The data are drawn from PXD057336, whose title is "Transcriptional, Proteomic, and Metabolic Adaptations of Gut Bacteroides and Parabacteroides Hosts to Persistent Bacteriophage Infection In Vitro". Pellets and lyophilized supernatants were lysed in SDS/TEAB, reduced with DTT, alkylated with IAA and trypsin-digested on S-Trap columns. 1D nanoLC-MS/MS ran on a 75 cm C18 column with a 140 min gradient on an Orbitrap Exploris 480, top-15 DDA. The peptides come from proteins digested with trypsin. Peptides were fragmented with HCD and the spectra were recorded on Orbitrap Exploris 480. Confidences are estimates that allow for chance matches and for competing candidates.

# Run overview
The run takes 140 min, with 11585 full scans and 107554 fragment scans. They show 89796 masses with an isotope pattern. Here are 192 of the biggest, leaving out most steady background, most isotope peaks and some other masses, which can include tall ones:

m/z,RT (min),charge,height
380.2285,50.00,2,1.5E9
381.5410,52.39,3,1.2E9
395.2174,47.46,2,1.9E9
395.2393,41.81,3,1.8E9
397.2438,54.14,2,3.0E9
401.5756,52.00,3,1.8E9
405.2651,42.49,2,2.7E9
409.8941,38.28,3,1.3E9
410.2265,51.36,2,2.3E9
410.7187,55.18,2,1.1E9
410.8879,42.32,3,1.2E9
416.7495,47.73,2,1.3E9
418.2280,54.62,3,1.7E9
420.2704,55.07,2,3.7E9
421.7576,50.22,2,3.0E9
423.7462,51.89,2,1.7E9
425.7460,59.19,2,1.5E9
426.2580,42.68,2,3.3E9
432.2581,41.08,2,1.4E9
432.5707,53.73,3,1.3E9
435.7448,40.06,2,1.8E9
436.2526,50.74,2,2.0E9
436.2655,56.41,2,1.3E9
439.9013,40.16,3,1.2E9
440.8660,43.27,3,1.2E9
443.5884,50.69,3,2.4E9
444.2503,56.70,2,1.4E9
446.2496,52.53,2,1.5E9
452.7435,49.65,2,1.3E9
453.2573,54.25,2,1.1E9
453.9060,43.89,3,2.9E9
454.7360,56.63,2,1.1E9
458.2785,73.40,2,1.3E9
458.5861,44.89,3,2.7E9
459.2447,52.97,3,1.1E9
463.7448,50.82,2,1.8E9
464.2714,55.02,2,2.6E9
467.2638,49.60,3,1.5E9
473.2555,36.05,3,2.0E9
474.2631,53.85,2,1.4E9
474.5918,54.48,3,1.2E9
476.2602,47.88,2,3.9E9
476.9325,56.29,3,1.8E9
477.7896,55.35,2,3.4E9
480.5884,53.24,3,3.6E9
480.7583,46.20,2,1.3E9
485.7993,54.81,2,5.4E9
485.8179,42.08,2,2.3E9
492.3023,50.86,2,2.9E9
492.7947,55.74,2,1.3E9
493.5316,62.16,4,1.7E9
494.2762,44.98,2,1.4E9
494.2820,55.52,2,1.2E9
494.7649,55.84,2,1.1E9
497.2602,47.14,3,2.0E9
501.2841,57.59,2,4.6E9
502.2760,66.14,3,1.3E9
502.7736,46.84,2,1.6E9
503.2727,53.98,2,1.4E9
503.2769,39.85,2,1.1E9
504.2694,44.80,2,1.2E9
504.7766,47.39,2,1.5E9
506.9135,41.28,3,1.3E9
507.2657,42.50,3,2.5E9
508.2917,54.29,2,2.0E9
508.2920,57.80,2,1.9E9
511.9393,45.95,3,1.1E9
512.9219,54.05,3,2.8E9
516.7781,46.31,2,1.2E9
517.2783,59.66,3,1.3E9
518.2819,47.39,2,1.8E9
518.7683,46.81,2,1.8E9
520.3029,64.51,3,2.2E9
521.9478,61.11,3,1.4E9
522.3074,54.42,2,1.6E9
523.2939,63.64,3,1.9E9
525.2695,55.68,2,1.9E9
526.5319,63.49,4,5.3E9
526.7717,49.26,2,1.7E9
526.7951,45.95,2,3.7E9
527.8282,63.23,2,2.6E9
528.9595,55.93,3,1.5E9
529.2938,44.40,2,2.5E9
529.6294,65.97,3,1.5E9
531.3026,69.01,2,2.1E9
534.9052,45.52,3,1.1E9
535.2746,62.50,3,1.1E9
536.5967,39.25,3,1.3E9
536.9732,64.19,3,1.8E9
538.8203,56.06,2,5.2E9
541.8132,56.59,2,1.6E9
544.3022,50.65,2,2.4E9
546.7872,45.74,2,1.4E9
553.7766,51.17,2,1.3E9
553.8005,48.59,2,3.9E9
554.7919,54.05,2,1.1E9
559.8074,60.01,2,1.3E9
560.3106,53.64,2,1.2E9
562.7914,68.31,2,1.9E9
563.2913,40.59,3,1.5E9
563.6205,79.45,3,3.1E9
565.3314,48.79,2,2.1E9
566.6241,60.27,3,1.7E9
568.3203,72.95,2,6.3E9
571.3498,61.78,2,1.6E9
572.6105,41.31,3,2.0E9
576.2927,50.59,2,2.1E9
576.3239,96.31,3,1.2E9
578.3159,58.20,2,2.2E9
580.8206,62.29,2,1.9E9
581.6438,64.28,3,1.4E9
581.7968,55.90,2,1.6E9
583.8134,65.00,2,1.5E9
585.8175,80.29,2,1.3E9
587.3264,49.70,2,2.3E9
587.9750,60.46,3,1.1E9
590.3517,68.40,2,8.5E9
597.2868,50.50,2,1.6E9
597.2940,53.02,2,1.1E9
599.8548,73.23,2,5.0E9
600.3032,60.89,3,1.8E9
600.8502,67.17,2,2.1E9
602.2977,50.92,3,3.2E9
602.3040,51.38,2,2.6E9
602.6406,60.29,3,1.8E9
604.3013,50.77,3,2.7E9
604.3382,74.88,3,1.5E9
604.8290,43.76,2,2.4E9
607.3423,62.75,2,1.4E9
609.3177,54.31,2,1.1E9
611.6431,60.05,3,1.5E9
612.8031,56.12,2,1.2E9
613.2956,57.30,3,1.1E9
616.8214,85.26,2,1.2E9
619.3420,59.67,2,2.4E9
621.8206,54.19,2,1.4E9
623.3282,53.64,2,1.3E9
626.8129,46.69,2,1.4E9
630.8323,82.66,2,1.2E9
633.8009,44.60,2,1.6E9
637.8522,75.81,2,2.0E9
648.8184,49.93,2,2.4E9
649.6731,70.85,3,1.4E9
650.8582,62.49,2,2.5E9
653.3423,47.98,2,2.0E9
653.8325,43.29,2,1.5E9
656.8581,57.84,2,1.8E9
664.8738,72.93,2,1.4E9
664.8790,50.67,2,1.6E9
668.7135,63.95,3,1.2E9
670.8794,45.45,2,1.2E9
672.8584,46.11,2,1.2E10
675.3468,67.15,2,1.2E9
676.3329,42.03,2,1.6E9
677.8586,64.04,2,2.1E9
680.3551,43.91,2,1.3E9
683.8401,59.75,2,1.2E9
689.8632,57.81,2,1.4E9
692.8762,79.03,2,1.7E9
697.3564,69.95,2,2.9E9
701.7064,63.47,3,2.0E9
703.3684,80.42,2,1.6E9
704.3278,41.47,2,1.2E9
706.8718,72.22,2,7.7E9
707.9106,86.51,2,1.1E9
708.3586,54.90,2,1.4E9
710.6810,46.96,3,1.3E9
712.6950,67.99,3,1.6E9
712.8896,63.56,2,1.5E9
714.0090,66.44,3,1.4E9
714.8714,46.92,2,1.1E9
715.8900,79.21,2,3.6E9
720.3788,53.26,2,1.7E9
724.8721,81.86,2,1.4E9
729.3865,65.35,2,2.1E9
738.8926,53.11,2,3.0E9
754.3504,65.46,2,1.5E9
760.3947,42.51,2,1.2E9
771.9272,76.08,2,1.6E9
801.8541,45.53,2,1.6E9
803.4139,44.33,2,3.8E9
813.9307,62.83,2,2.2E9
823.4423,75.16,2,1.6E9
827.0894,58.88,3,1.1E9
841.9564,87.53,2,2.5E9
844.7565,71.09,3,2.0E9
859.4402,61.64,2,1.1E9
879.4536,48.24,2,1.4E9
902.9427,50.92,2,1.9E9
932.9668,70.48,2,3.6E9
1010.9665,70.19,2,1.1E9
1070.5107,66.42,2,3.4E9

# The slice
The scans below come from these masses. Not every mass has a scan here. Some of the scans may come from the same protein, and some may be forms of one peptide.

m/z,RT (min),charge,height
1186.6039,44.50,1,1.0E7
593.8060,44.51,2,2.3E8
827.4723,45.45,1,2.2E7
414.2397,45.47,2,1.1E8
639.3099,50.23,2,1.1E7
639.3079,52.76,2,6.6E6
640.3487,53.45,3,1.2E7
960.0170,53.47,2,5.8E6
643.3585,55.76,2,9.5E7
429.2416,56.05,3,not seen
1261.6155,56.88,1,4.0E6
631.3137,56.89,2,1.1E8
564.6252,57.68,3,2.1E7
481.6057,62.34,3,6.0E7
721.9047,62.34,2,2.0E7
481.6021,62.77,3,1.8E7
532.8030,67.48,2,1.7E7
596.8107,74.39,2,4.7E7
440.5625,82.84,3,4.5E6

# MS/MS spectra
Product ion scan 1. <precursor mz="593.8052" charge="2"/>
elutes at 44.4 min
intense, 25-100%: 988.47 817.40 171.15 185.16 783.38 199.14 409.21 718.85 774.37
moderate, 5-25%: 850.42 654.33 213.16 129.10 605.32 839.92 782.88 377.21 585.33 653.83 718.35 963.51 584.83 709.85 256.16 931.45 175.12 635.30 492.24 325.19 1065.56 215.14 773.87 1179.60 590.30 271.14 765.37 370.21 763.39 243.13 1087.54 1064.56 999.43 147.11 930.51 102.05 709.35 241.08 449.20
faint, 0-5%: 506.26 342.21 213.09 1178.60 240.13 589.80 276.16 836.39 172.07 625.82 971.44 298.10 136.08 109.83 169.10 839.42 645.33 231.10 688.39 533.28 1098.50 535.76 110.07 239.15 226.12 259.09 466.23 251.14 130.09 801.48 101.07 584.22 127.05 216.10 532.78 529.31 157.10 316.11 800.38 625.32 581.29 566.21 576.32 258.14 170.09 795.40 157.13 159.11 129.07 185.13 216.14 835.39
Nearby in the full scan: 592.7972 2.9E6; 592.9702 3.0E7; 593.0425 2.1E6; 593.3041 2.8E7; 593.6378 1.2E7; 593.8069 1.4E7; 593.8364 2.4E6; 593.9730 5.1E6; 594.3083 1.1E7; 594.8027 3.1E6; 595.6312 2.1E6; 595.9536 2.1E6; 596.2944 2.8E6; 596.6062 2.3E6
Match: VVGNPDLDTTR (prob. 0.99)
Protein: Pyruvate kinase (pyk, A0A6N2QYU3, Bacteroides intestinalis)
Annotated peaks:
int. VG-28	129.10
int. VG	157.10
a2	171.15
int. GN	172.07
y1	175.12
b2	199.14
int. PD	213.09
b3	256.16
int. VGN	271.14
y2	276.16
b4	370.21
y3	377.21
y7^2+	409.21
y8^2+	466.23
y4	492.24
y10-17^2+	535.76
y5	605.32
y7-17	800.38
y7	817.40
y8	931.45
y9-17	971.44
y9	988.47
y10	1087.54
Likely co-fragmented peptide: VLEEGANTLSKEETTR, 3+, precursor 592.97. Ions: b2 213.16, y4 506.26, y5 635.30, y6 763.39, y7 850.42, y8 963.51, y9 1064.56, y10 1178.60

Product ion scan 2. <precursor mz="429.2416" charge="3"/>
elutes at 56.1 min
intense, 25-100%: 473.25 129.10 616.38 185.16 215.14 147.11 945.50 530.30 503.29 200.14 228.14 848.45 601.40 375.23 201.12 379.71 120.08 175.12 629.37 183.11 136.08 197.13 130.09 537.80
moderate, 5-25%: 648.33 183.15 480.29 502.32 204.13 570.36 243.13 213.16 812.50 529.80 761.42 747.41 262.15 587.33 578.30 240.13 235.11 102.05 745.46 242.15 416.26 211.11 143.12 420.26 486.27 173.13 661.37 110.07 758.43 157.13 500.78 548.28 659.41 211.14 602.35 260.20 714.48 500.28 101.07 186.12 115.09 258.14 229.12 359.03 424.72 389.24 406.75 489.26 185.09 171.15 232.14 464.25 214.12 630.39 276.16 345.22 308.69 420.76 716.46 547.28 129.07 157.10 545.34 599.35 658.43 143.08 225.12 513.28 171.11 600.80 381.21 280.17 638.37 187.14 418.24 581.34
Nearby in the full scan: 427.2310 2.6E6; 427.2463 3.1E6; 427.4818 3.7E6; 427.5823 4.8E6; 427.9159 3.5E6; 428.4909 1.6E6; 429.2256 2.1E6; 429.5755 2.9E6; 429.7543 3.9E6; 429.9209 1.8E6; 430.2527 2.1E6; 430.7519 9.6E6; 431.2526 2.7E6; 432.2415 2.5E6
Match: INLPSLTEKDR (prob. 0.99)
Protein: Pyruvate kinase (pyk, A0A6N2QYU3, Bacteroides intestinalis)
Annotated peaks:
imm(E)	102.05
y1	175.12
a2	200.14
b2-17	211.11
b2	228.14
y6^2+	381.21
y3	418.24
y7^2+	424.72
y8-18^2+	464.25
y8^2+	473.25
y9^2+	529.80
y4	547.28
y10-17^2+	578.30
y5	648.33
y6	761.42
y7	848.45
y8	945.50

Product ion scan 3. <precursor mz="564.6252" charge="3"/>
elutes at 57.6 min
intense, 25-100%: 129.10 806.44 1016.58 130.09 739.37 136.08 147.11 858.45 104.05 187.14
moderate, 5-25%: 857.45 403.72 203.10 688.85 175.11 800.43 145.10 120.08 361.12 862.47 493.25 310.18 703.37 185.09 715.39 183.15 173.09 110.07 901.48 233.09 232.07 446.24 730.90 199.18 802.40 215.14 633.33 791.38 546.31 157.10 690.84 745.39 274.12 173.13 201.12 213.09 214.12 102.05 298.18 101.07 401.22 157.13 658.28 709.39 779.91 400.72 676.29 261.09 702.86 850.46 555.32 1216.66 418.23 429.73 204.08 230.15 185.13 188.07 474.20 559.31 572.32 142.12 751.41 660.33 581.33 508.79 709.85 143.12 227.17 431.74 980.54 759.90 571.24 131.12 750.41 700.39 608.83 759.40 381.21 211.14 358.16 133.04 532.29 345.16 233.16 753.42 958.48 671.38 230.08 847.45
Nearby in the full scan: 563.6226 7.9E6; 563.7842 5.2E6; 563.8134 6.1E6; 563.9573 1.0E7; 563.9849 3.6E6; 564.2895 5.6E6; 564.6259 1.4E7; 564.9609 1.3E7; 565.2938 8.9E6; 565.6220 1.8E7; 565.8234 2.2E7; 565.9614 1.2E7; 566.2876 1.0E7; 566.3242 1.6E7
Match: TTIC[+57.0215]AEPIPYKVGDK (prob. 0.99)
Protein: Pyruvate kinase (pyk, A0A6N2QYU3, Bacteroides intestinalis)
Annotated peaks:
imm(E)	102.05
y1-18	129.10
y1-17	130.09
imm(C(cam))	133.04
imm(Y)	136.08
y1	147.11
a2	175.11
b2-18	185.09
b2	203.10
b3-18	298.18
int. IC[+57.0215]A	345.16
int. C[+57.0215]AE	361.12
y7^2+	403.72
y4	418.23
int. IC[+57.0215]AE	474.20
y9^2+	508.79
y11^2+	608.83
b6-18	658.28
int. PYKVGD	660.33
b6	676.29
y12^2+	688.85
y6	709.39
y13^2+	745.39
y7	806.44
y9	1016.58
y11	1216.66

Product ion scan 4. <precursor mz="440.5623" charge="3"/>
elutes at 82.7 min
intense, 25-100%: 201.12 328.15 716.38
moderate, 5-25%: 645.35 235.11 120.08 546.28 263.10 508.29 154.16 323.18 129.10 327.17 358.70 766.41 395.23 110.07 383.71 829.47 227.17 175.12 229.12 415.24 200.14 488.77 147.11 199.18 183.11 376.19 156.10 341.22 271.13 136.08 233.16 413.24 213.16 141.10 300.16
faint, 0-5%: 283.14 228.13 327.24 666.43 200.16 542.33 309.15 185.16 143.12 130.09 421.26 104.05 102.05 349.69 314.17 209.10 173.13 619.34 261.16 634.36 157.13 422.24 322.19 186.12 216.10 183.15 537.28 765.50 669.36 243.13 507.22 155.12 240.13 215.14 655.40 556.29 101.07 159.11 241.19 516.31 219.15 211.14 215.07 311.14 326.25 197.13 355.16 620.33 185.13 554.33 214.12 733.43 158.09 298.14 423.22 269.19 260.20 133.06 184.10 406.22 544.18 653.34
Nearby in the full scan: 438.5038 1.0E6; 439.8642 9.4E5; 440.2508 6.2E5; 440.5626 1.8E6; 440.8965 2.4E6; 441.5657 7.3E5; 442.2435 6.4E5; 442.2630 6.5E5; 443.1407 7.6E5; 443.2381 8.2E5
Match: DIDFIAHSFVR (prob. 0.75); else DLDFIAHSFVR (prob. 0.20)
Protein: Pyruvate kinase (pyk, A0A6N2QYU3, Bacteroides intestinalis)
Annotated peaks under the best match:
imm(H)	110.07
imm(F)	120.08
int. IA-28	157.13
y1-17	158.09
y1	175.12
int. IA	185.13
a2	201.12
int. AH	209.10
b2	229.12
int. FI-28	233.16
int. SF	235.11
int. FI	261.16
int. DF	263.10
y5-18^2+	314.17
int. IAH	322.19
y5^2+	323.18
y6-18^2+	349.69
y6^2+	358.70
int. IDF	376.19
y7^2+	415.24
y3	421.26
y8^2+	488.77
y4	508.29
y9-18^2+	537.28
y9^2+	546.28
y5	645.35
y6	716.38
y7	829.47

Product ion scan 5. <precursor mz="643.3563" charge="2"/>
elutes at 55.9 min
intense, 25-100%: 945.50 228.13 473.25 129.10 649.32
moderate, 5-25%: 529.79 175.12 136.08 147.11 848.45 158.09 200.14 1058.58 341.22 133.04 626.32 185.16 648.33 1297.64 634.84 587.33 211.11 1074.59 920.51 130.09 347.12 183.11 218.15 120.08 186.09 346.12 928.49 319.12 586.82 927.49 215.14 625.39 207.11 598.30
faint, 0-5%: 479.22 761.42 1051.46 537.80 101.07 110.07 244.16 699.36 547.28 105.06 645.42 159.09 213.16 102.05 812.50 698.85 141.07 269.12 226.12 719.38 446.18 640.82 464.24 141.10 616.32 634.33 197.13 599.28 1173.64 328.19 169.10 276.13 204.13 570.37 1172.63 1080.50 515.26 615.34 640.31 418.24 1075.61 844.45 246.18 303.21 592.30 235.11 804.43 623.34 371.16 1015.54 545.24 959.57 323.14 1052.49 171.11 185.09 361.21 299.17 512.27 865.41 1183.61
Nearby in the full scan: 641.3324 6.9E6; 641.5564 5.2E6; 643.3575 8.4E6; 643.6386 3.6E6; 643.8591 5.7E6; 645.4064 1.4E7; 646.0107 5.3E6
The same neutral mass as scan 2, at another charge and at about the same time. Shared peaks include scan 2's y3, y4, y5, y6, y7, y8, y8^2+ and y9^2+.
Match: INLPSLTEKDR (prob. 0.99)
Protein: Pyruvate kinase (pyk, A0A6N2QYU3, Bacteroides intestinalis)
Annotated peaks:
imm(E)	102.05
y1-17	158.09
y1	175.12
int. PS	185.09
int. LT-18	197.13
a2	200.14
b2-17	211.11
int. LT	215.14
b2	228.13
b3	341.22
y3	418.24
y8-18^2+	464.24
y8^2+	473.25
y9^2+	529.79
y4	547.28
y10^2+	586.82
y5	648.33
y6	761.42
y7	848.45
y8-18	927.49
y8-18 isotope	928.49
y8	945.50
y9	1058.58
y10	1172.63
y10 isotope	1173.64

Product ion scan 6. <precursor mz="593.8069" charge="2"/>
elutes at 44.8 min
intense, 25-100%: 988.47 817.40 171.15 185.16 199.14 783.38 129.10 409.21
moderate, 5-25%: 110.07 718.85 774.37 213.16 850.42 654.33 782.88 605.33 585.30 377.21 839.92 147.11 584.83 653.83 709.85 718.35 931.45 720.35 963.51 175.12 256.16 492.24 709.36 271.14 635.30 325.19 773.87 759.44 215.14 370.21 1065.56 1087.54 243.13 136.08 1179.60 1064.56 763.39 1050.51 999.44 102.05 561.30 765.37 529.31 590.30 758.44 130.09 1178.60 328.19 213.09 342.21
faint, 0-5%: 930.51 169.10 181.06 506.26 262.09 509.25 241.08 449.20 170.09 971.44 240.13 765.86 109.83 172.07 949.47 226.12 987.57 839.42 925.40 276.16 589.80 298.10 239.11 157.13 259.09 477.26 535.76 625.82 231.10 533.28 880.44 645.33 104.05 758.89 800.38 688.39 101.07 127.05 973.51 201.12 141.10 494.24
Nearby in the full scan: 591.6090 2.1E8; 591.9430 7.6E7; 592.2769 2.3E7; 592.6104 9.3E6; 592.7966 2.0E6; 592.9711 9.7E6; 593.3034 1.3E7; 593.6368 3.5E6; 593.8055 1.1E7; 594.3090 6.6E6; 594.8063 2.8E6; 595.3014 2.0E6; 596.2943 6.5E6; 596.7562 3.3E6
Same precursor as scan 1 and at about the same time. The peaks in common include that scan's y3, y4, y5, y7, y7^2+, y8, y9 and y10.
Match: VVGNPDLDTTR (prob. 0.99)
Protein: Pyruvate kinase (pyk, A0A6N2QYU3, Bacteroides intestinalis)
Annotated peaks:
a2	171.15
int. GN	172.07
y1	175.12
b2	199.14
int. PD	213.09
b3	256.16
int. VGN	271.14
y2	276.16
a4	342.21
b4	370.21
y3	377.21
y7^2+	409.21
y4	492.24
y10-17^2+	535.76
precursor-17^2+	585.30
y5	605.33
y6	720.35
y7-17	800.38
y7	817.40
y8	931.45
y9-17	971.44
y9	988.47
y10	1087.54
Likely co-fragmented peptide: VLEEGANTLSKEETTR, 3+, precursor 592.97. Ions: b2 213.16, y4 506.26, y5 635.30, y6 763.39, y7 850.42, y8 963.51, y9 1064.56, y10 1178.60

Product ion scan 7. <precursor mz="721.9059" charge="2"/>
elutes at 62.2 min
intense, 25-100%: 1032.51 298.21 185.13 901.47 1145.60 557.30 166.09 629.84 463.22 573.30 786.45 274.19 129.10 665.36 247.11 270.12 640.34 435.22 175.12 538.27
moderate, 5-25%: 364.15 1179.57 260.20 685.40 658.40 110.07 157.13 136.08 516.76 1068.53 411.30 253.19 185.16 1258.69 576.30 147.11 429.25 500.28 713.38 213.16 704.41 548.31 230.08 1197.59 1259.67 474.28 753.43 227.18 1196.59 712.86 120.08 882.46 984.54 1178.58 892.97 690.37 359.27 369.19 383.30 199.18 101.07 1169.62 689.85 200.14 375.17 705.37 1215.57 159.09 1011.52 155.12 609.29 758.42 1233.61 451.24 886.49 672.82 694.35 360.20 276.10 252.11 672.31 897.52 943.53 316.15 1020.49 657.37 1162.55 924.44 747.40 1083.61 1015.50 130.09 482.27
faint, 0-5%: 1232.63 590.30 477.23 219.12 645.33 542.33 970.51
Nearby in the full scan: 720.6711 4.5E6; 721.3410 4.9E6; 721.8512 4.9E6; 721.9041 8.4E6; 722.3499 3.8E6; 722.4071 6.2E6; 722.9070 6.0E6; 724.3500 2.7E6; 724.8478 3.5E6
Match: IAILMDTKGPEVR (prob. 0.99)
Protein: Pyruvate kinase (pyk, A0A6N2QYU3, Bacteroides intestinalis)
Annotated peaks:
a2	157.13
y1	175.12
b2	185.13
int. IL-28	199.18
int. IL	227.18
y2	274.19
b3	298.21
a4	383.30
b4	411.30
int. AILM	429.25
y8^2+	451.24
y4-18	482.27
y4	500.28
y9^2+	516.76
b5	542.33
y5	557.30
y10^2+	573.30
y11^2+	629.84
b6	657.37
y12^2+	665.36
y6	685.40
b7	758.42
y7	786.45
y8	901.47
b9	943.53
y9	1032.51
y10	1145.60
b11	1169.62
y11	1258.69

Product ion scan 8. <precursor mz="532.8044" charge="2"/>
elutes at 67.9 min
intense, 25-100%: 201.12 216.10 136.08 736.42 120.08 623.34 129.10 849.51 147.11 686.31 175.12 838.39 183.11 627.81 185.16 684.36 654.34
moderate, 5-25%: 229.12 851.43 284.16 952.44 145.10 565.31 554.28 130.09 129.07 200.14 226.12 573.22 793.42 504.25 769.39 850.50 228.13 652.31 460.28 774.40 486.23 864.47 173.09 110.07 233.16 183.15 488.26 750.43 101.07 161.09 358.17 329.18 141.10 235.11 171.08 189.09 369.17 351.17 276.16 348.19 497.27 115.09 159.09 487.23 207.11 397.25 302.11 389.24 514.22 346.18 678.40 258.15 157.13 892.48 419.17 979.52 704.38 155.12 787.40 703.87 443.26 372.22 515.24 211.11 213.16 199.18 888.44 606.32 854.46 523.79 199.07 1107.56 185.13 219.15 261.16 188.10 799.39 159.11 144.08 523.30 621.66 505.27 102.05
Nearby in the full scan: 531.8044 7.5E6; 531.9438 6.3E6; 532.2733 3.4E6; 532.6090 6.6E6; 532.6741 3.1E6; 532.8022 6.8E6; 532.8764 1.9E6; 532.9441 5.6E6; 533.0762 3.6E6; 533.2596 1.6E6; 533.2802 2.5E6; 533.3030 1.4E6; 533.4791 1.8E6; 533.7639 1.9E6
Match: TNILYAIEK (prob. 0.99)
Protein: Pyruvate kinase (pyk, A0A6N2QYU3, Bacteroides intestinalis)
Annotated peaks:
imm(E)	102.05
y1-18	129.10
y1-17	130.09
imm(Y)	136.08
y1	147.11
a2	188.10
b2-17	199.07
b2	216.10
y2-18	258.15
y2	276.16
b3	329.18
int. LYA	348.19
y3	389.24
y4	460.28
precursor-18^2+	523.79
y5-17	606.32
y5	623.34
y6	736.42
y7	849.51
Likely co-fragmented peptide: LDRGEDLPQYIKDHPIYYAGPAK, 5+, precursor 532.68. Ions: b2 229.12, y4 372.22, y5 443.26, b6 686.31, y7 769.39, y9 979.52

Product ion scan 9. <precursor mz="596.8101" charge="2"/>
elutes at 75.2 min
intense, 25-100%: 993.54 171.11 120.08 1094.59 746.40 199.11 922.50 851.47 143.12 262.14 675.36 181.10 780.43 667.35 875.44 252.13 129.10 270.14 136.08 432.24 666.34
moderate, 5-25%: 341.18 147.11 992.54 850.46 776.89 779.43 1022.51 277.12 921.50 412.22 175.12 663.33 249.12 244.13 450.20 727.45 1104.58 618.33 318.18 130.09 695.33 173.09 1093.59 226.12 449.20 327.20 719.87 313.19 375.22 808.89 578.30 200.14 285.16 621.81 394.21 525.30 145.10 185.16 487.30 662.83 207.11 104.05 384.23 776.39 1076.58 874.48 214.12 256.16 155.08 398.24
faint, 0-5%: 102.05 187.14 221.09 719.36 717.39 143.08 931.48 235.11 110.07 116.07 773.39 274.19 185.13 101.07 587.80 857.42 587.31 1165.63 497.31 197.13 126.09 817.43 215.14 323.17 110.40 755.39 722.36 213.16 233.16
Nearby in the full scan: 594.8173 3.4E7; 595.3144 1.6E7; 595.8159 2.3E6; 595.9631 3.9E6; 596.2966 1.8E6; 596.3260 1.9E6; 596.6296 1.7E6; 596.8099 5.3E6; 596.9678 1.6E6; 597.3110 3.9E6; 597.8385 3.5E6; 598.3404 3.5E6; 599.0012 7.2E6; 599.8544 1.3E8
Match: GLFEAGMNVVR (prob. 0.99)
Protein: Pyruvate kinase (pyk, A0A6N2QYU3, Bacteroides intestinalis)
Annotated peaks:
imm(E)	102.05
imm(M)	104.05
imm(F)	120.08
a2	143.12
b2	171.11
y1	175.12
y2	274.19
int. NVV	313.19
b3	318.18
y4	487.30
precursor-18^2+	587.80
y6	675.36
y7	746.40
y8-18	857.42
y8	875.44
y9	1022.51

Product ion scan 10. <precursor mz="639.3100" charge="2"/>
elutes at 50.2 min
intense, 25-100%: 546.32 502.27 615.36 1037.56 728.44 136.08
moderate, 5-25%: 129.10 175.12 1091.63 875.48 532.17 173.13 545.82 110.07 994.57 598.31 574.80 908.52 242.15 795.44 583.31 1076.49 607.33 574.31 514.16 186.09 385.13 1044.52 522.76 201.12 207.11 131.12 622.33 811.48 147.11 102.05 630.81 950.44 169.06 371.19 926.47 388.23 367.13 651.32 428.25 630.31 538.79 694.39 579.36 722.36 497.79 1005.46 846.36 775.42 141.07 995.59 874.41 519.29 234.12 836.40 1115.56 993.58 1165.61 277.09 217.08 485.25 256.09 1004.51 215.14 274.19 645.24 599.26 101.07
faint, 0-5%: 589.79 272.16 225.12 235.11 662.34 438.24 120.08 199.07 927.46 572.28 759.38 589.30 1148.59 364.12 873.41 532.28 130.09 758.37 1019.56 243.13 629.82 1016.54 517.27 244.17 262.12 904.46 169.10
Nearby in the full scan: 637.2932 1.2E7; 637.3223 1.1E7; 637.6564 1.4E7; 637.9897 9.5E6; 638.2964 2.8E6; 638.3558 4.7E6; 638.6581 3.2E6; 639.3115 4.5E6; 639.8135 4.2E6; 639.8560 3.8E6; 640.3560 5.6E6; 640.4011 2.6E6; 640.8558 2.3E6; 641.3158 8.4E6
Match: EGSEM[+15.9949]LINNVR (prob. 0.99)
Protein: a variant or close relative of Pyruvate kinase (pyk, A0A6N2QYU3, Bacteroides intestinalis)
Annotated peaks:
a1	102.05
b2-18	169.06
y1	175.12
b3-18	256.09
y2	274.19
int. SEM[+15.9949]	364.12
b4-18	385.13
y3	388.23
y7^2+	438.24
y4-17	485.25
y4	502.27
b5-18	532.17
b6-64	599.26
y5	615.36
precursor-18^2+	630.31
precursor-18^2+ isotope	630.81
y6	728.44
y7-64	811.48
y7	875.48
y8	1004.51
Likely co-fragmented peptide: IQELTDKIYR, 2+, precursor 639.85. Ions: b2 242.15, b3 371.19, y4 579.36, y5 694.39, y6 795.44, y7 908.52, y8 1037.56

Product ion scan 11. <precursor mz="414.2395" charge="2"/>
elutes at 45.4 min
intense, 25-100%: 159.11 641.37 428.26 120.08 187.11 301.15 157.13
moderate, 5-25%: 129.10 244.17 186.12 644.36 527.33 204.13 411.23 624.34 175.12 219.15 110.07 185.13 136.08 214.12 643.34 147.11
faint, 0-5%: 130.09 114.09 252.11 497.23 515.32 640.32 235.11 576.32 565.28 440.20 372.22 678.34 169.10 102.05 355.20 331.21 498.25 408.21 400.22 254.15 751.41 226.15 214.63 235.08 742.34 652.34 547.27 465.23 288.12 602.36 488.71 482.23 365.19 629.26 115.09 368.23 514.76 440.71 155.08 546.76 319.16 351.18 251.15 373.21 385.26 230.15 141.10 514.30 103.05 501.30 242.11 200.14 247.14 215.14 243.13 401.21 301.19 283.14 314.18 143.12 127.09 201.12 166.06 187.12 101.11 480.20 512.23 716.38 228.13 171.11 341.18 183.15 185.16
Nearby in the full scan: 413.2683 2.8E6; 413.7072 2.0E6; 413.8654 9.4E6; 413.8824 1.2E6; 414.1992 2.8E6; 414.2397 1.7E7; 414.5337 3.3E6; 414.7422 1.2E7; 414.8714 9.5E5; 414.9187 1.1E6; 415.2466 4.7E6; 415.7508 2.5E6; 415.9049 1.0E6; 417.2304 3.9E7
Match: SVNVPGVR (prob. 0.99)
Protein: Pyruvate kinase (pyk, A0A6N2QYU3, Bacteroides intestinalis)
Annotated peaks:
int. PG-28	127.09
int. PG	155.08
a2	159.11
b2-18	169.10
y1	175.12
int. VN-28	186.12
b2	187.11
int. VN	214.12
y4^2+	214.63
int. VPG	254.15
b3-18	283.14
b3	301.15
y3	331.21
a4	372.22
b4	400.22
y4-17	411.23
y4	428.26
y5	527.33
y6-17	624.34
y6	641.37
Likely co-fragmented peptide: FVNHLM[+15.9949]YDGK, 3+, precursor 413.87. Ions: y1 147.11, y2 204.13, b2 247.14, y3 319.16, y4 482.23, y5 629.26, y6 742.34

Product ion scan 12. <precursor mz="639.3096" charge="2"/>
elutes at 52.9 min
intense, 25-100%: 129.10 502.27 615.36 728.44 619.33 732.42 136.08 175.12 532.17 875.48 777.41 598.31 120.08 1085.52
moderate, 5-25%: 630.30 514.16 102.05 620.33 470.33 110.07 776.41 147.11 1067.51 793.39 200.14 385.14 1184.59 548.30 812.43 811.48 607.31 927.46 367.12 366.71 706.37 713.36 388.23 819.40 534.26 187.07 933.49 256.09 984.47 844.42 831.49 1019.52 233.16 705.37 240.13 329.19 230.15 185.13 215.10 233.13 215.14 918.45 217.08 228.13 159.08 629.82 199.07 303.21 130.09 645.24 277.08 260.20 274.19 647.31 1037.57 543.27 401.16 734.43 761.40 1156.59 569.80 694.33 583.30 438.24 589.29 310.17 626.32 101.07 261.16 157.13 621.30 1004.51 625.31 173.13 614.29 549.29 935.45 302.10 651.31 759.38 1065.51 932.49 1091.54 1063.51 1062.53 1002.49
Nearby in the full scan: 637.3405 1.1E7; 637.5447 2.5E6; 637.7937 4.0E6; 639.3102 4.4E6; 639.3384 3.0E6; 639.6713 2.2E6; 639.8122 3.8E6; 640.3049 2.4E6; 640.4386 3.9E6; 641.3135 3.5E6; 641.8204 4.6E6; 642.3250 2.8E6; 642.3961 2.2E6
Same precursor as scan 10, but 3 min later. Shared peaks include scan 10's y2, y3, y4, y5, y6, y7, y7^2+ and y8.
Match: EGSEM[+15.9949]LINNVR (prob. 0.99)
Protein: a variant or close relative of Pyruvate kinase (pyk, A0A6N2QYU3, Bacteroides intestinalis)
Annotated peaks:
a1	102.05
a2	159.08
y1	175.12
b2	187.07
b3-18	256.09
y2	274.19
b4-18	385.14
y3	388.23
y7^2+	438.24
y4	502.27
b5-18	532.17
precursor-64^2+	607.31
y5	615.36
precursor-18^2+	630.30
y6	728.44
y7-64	811.48
y7	875.48
y8	1004.51
Likely co-fragmented peptide: VNDREVVDGTVIAMNKR, 3+, precursor 639.34. Ions: y2 303.21, y4 548.30, b5 614.29, y5 619.33, b6 713.36, y6 732.42, y7 831.49, b9 984.47, b10 1085.52, b11 1184.59

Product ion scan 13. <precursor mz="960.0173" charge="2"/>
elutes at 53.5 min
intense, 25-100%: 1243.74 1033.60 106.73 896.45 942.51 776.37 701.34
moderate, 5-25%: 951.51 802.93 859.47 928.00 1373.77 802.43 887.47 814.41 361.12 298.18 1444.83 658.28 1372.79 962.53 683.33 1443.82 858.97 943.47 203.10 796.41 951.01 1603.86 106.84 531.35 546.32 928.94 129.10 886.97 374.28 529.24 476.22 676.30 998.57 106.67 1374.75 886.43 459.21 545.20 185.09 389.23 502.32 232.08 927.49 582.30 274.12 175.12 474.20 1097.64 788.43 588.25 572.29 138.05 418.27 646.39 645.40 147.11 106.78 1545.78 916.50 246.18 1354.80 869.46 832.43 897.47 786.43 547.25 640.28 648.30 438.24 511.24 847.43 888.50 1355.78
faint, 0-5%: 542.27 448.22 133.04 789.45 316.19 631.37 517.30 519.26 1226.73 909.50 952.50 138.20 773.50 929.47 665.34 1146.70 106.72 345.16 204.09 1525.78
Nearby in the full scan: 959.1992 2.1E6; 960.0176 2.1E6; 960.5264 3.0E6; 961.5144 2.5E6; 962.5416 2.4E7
Against scan 3, this peptide measures about 227.17 Da heavier. Shared peaks include scan 3's b2, b6 and y1. Moved by the same mass, divided by the ion's charge: that scan's y4 to 645.40 (y6 here), y7 to 1033.60 (y9 here), y7^2+ to 517.30 (y9^2+ here), y9 to 1243.74 (y11 here), y11 to 1443.82 (y13 here).
Match: TTIC[+57.0215]AEPIPYKVGDKVK (prob. 0.99)
Protein: Pyruvate kinase (pyk, A0A6N2QYU3, Bacteroides intestinalis)
Annotated peaks:
y1-18	129.10
imm(C(cam))	133.04
y1	147.11
b2-18	185.09
b2	203.10
y2	246.18
b3-18	298.18
b3	316.19
int. IC[+57.0215]A	345.16
int. C[+57.0215]AE	361.12
y3	374.28
a4	448.22
int. IC[+57.0215]AE	474.20
b4	476.22
y9^2+	517.30
b5-18	529.24
y5	546.32
b5	547.25
y6	645.40
a6	648.30
b6-18	658.28
b6	676.30
y7	773.50
y14^2+	802.43
y14^2+ isotope	802.93
y15^2+	858.97
y15^2+ isotope	859.47
b8	886.43
b16^2+	886.97
b16^2+ isotope	887.47
y16^2+	909.50
precursor-18^2+	951.01
precursor-17^2+	951.51
y9	1033.60
y10	1146.70
y11-17	1226.73
y11	1243.74
y12	1372.79
y13	1443.82
y13 isotope	1444.83
b14	1545.78
y14	1603.86

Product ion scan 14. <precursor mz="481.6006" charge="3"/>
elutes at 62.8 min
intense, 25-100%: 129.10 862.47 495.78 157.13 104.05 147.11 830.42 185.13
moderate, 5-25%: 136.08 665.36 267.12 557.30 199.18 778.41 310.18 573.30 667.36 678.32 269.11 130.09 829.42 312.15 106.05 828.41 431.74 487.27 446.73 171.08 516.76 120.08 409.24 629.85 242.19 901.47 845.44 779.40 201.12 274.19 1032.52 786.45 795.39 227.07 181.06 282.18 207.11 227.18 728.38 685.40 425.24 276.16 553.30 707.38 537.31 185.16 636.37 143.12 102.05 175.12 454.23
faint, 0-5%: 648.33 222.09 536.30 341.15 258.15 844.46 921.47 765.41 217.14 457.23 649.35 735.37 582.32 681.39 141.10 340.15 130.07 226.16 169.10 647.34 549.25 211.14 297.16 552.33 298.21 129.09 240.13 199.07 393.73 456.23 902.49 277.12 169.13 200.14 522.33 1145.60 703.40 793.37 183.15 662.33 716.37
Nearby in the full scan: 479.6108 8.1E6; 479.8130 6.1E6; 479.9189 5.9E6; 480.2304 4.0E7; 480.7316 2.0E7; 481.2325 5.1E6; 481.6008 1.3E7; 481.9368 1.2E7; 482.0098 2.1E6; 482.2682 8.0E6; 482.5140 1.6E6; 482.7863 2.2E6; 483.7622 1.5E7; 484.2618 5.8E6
Same neutral mass as scan 7, at another charge. Recurring here: that scan's y7, y8, y9, y9^2+, y10, y10^2+, y11^2+ and y12^2+.
Match: IAILMDTKGPEVR (prob. 0.90)
Protein: Pyruvate kinase (pyk, A0A6N2QYU3, Bacteroides intestinalis)
Annotated peaks:
imm(E)	102.05
imm(M)	104.05
a2	157.13
y1	175.12
b2	185.13
y2	274.19
b3	298.21
y7^2+	393.73
y9^2+	516.76
y5	557.30
y10^2+	573.30
y11^2+	629.85
y12^2+	665.36
y6	685.40
y7	786.45
y8	901.47
y9	1032.52
y10	1145.60

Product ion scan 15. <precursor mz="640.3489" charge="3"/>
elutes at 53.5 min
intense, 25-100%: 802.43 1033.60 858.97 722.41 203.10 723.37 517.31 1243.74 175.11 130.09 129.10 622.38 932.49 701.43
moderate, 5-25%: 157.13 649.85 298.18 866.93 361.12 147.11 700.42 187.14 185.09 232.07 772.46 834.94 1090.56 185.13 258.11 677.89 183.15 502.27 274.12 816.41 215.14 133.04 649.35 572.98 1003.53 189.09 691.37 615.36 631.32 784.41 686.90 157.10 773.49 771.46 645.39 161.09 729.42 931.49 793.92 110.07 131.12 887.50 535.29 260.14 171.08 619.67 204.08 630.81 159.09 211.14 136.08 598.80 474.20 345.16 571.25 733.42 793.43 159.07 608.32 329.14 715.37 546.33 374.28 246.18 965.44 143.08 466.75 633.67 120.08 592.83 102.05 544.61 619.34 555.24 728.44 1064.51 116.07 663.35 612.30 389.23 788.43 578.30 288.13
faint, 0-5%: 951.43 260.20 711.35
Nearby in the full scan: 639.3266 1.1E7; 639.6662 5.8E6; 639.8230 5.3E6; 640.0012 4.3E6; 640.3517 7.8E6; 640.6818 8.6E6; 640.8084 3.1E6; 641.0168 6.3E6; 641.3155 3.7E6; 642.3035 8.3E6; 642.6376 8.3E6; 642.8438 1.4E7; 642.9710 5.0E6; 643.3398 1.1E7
Same neutral mass as scan 13, at another charge and at about the same time. Shared peaks include that scan's y5, y6, y7, y9, y9^2+, y11, y14^2+ and y15^2+.
Match: TTIC[+57.0215]AEPIPYKVGDKVK (prob. 0.99)
Protein: Pyruvate kinase (pyk, A0A6N2QYU3, Bacteroides intestinalis)
Annotated peaks:
imm(E)	102.05
y1-18	129.10
y1-17	130.09
imm(C(cam))	133.04
imm(Y)	136.08
y1	147.11
int. VG	157.10
a2	175.11
int. PI-28	183.15
b2-18	185.09
int. TI-28	187.14
b2	203.10
int. C[+57.0215]A-28	204.08
int. PI	211.14
int. TI	215.14
int. C[+57.0215]A	232.07
y2	246.18
int. IC[+57.0215]	274.12
b3-18	298.18
int. IC[+57.0215]A	345.16
int. C[+57.0215]AE	361.12
y3	374.28
int. IC[+57.0215]AE	474.20
y9^2+	517.31
y14^3+	535.29
y5	546.33
y15^3+	572.98
y11^2+	622.38
y6	645.39
y12-18^2+	677.89
y12^2+	686.90
y13^2+	722.41
y7	773.49
y14-18^2+	793.43
y14-17^2+	793.92
y14^2+	802.43
y15^2+	858.97
y9	1033.60
y11	1243.74

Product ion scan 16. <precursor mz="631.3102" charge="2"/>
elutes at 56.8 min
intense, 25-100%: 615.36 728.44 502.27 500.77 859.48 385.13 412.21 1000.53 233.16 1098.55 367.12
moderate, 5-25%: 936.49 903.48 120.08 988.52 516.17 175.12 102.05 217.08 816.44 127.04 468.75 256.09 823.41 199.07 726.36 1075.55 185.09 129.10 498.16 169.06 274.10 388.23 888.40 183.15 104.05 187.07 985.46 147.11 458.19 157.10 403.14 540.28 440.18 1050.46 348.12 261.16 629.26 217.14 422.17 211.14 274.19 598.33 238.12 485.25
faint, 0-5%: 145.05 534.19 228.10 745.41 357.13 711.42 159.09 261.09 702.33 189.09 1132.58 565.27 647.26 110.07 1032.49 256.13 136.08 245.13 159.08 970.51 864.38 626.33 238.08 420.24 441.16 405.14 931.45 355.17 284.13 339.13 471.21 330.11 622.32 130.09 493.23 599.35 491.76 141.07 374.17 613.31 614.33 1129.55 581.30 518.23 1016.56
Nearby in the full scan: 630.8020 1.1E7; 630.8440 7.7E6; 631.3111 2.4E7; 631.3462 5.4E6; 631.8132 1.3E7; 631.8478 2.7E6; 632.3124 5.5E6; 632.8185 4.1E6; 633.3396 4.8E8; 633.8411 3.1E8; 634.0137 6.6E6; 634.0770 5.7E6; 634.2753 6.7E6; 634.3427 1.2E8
Against scan 12, the neutral mass is about 16.00 Da lighter. Recurring here: scan 12's b2, y1, y2, y3, y4, y5 and y6. Shifted by that mass: scan 12's y7 to 859.48, y8 to 988.52.
Match: EGSEMLINNVR (prob. 0.99)
Protein: a variant or close relative of Pyruvate kinase (pyk, A0A6N2QYU3, Bacteroides intestinalis)
Annotated peaks:
a1	102.05
imm(M)	104.05
a2	159.08
b2-18	169.06
y1	175.12
b2	187.07
int. SE-28	189.09
int. SE-18	199.07
int. SE	217.08
int. ML-28	217.14
int. ML	245.13
b3-18	256.09
int. EM	261.09
b3	274.10
y2	274.19
int. SEM-18	330.11
int. SEM	348.12
int. EML	374.17
b4-18	385.13
y3	388.23
b4	403.14
int. GSEM	405.14
y4-17	485.25
y4	502.27
b5-18	516.17
b5	534.19
y5-17	598.33
y5	615.36
b6-18	629.26
b6	647.26
y6-17	711.42
y6	728.44
y7	859.48
y8-18	970.51
y8	988.52
y9	1075.55
y10	1132.58

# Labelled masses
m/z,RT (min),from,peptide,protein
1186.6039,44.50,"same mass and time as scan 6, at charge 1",VVGNPDLDTTR,pyk
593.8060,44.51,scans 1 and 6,VVGNPDLDTTR,pyk
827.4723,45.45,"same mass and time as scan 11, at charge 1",SVNVPGVR,pyk
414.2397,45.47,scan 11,SVNVPGVR,pyk
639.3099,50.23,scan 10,EGSEM[+15.9949]LINNVR,a variant or close relative of pyk
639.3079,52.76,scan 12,EGSEM[+15.9949]LINNVR,a variant or close relative of pyk
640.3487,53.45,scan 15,TTIC[+57.0215]AEPIPYKVGDKVK,pyk
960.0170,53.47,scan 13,TTIC[+57.0215]AEPIPYKVGDKVK,pyk
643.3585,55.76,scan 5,INLPSLTEKDR,pyk
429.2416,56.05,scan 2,INLPSLTEKDR,pyk
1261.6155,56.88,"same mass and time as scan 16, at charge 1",EGSEMLINNVR,a variant or close relative of pyk
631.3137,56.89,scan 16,EGSEMLINNVR,a variant or close relative of pyk
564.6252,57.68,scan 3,TTIC[+57.0215]AEPIPYKVGDK,pyk
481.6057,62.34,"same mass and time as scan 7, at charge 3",IAILMDTKGPEVR,pyk
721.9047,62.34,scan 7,IAILMDTKGPEVR,pyk
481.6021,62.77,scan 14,IAILMDTKGPEVR,pyk
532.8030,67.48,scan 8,TNILYAIEK,pyk
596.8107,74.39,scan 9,GLFEAGMNVVR,pyk
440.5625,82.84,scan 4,DIDFIAHSFVR (I or L uncertain),pyk

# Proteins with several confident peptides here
- Scans 1, 2, 3, 4, 5, 6, 7, 8, 9, 10, 11, 12, 13, 14, 15 and 16: 10 peptides of Pyruvate kinase (pyk, A0A6N2QYU3, Bacteroides intestinalis) or of its close relatives.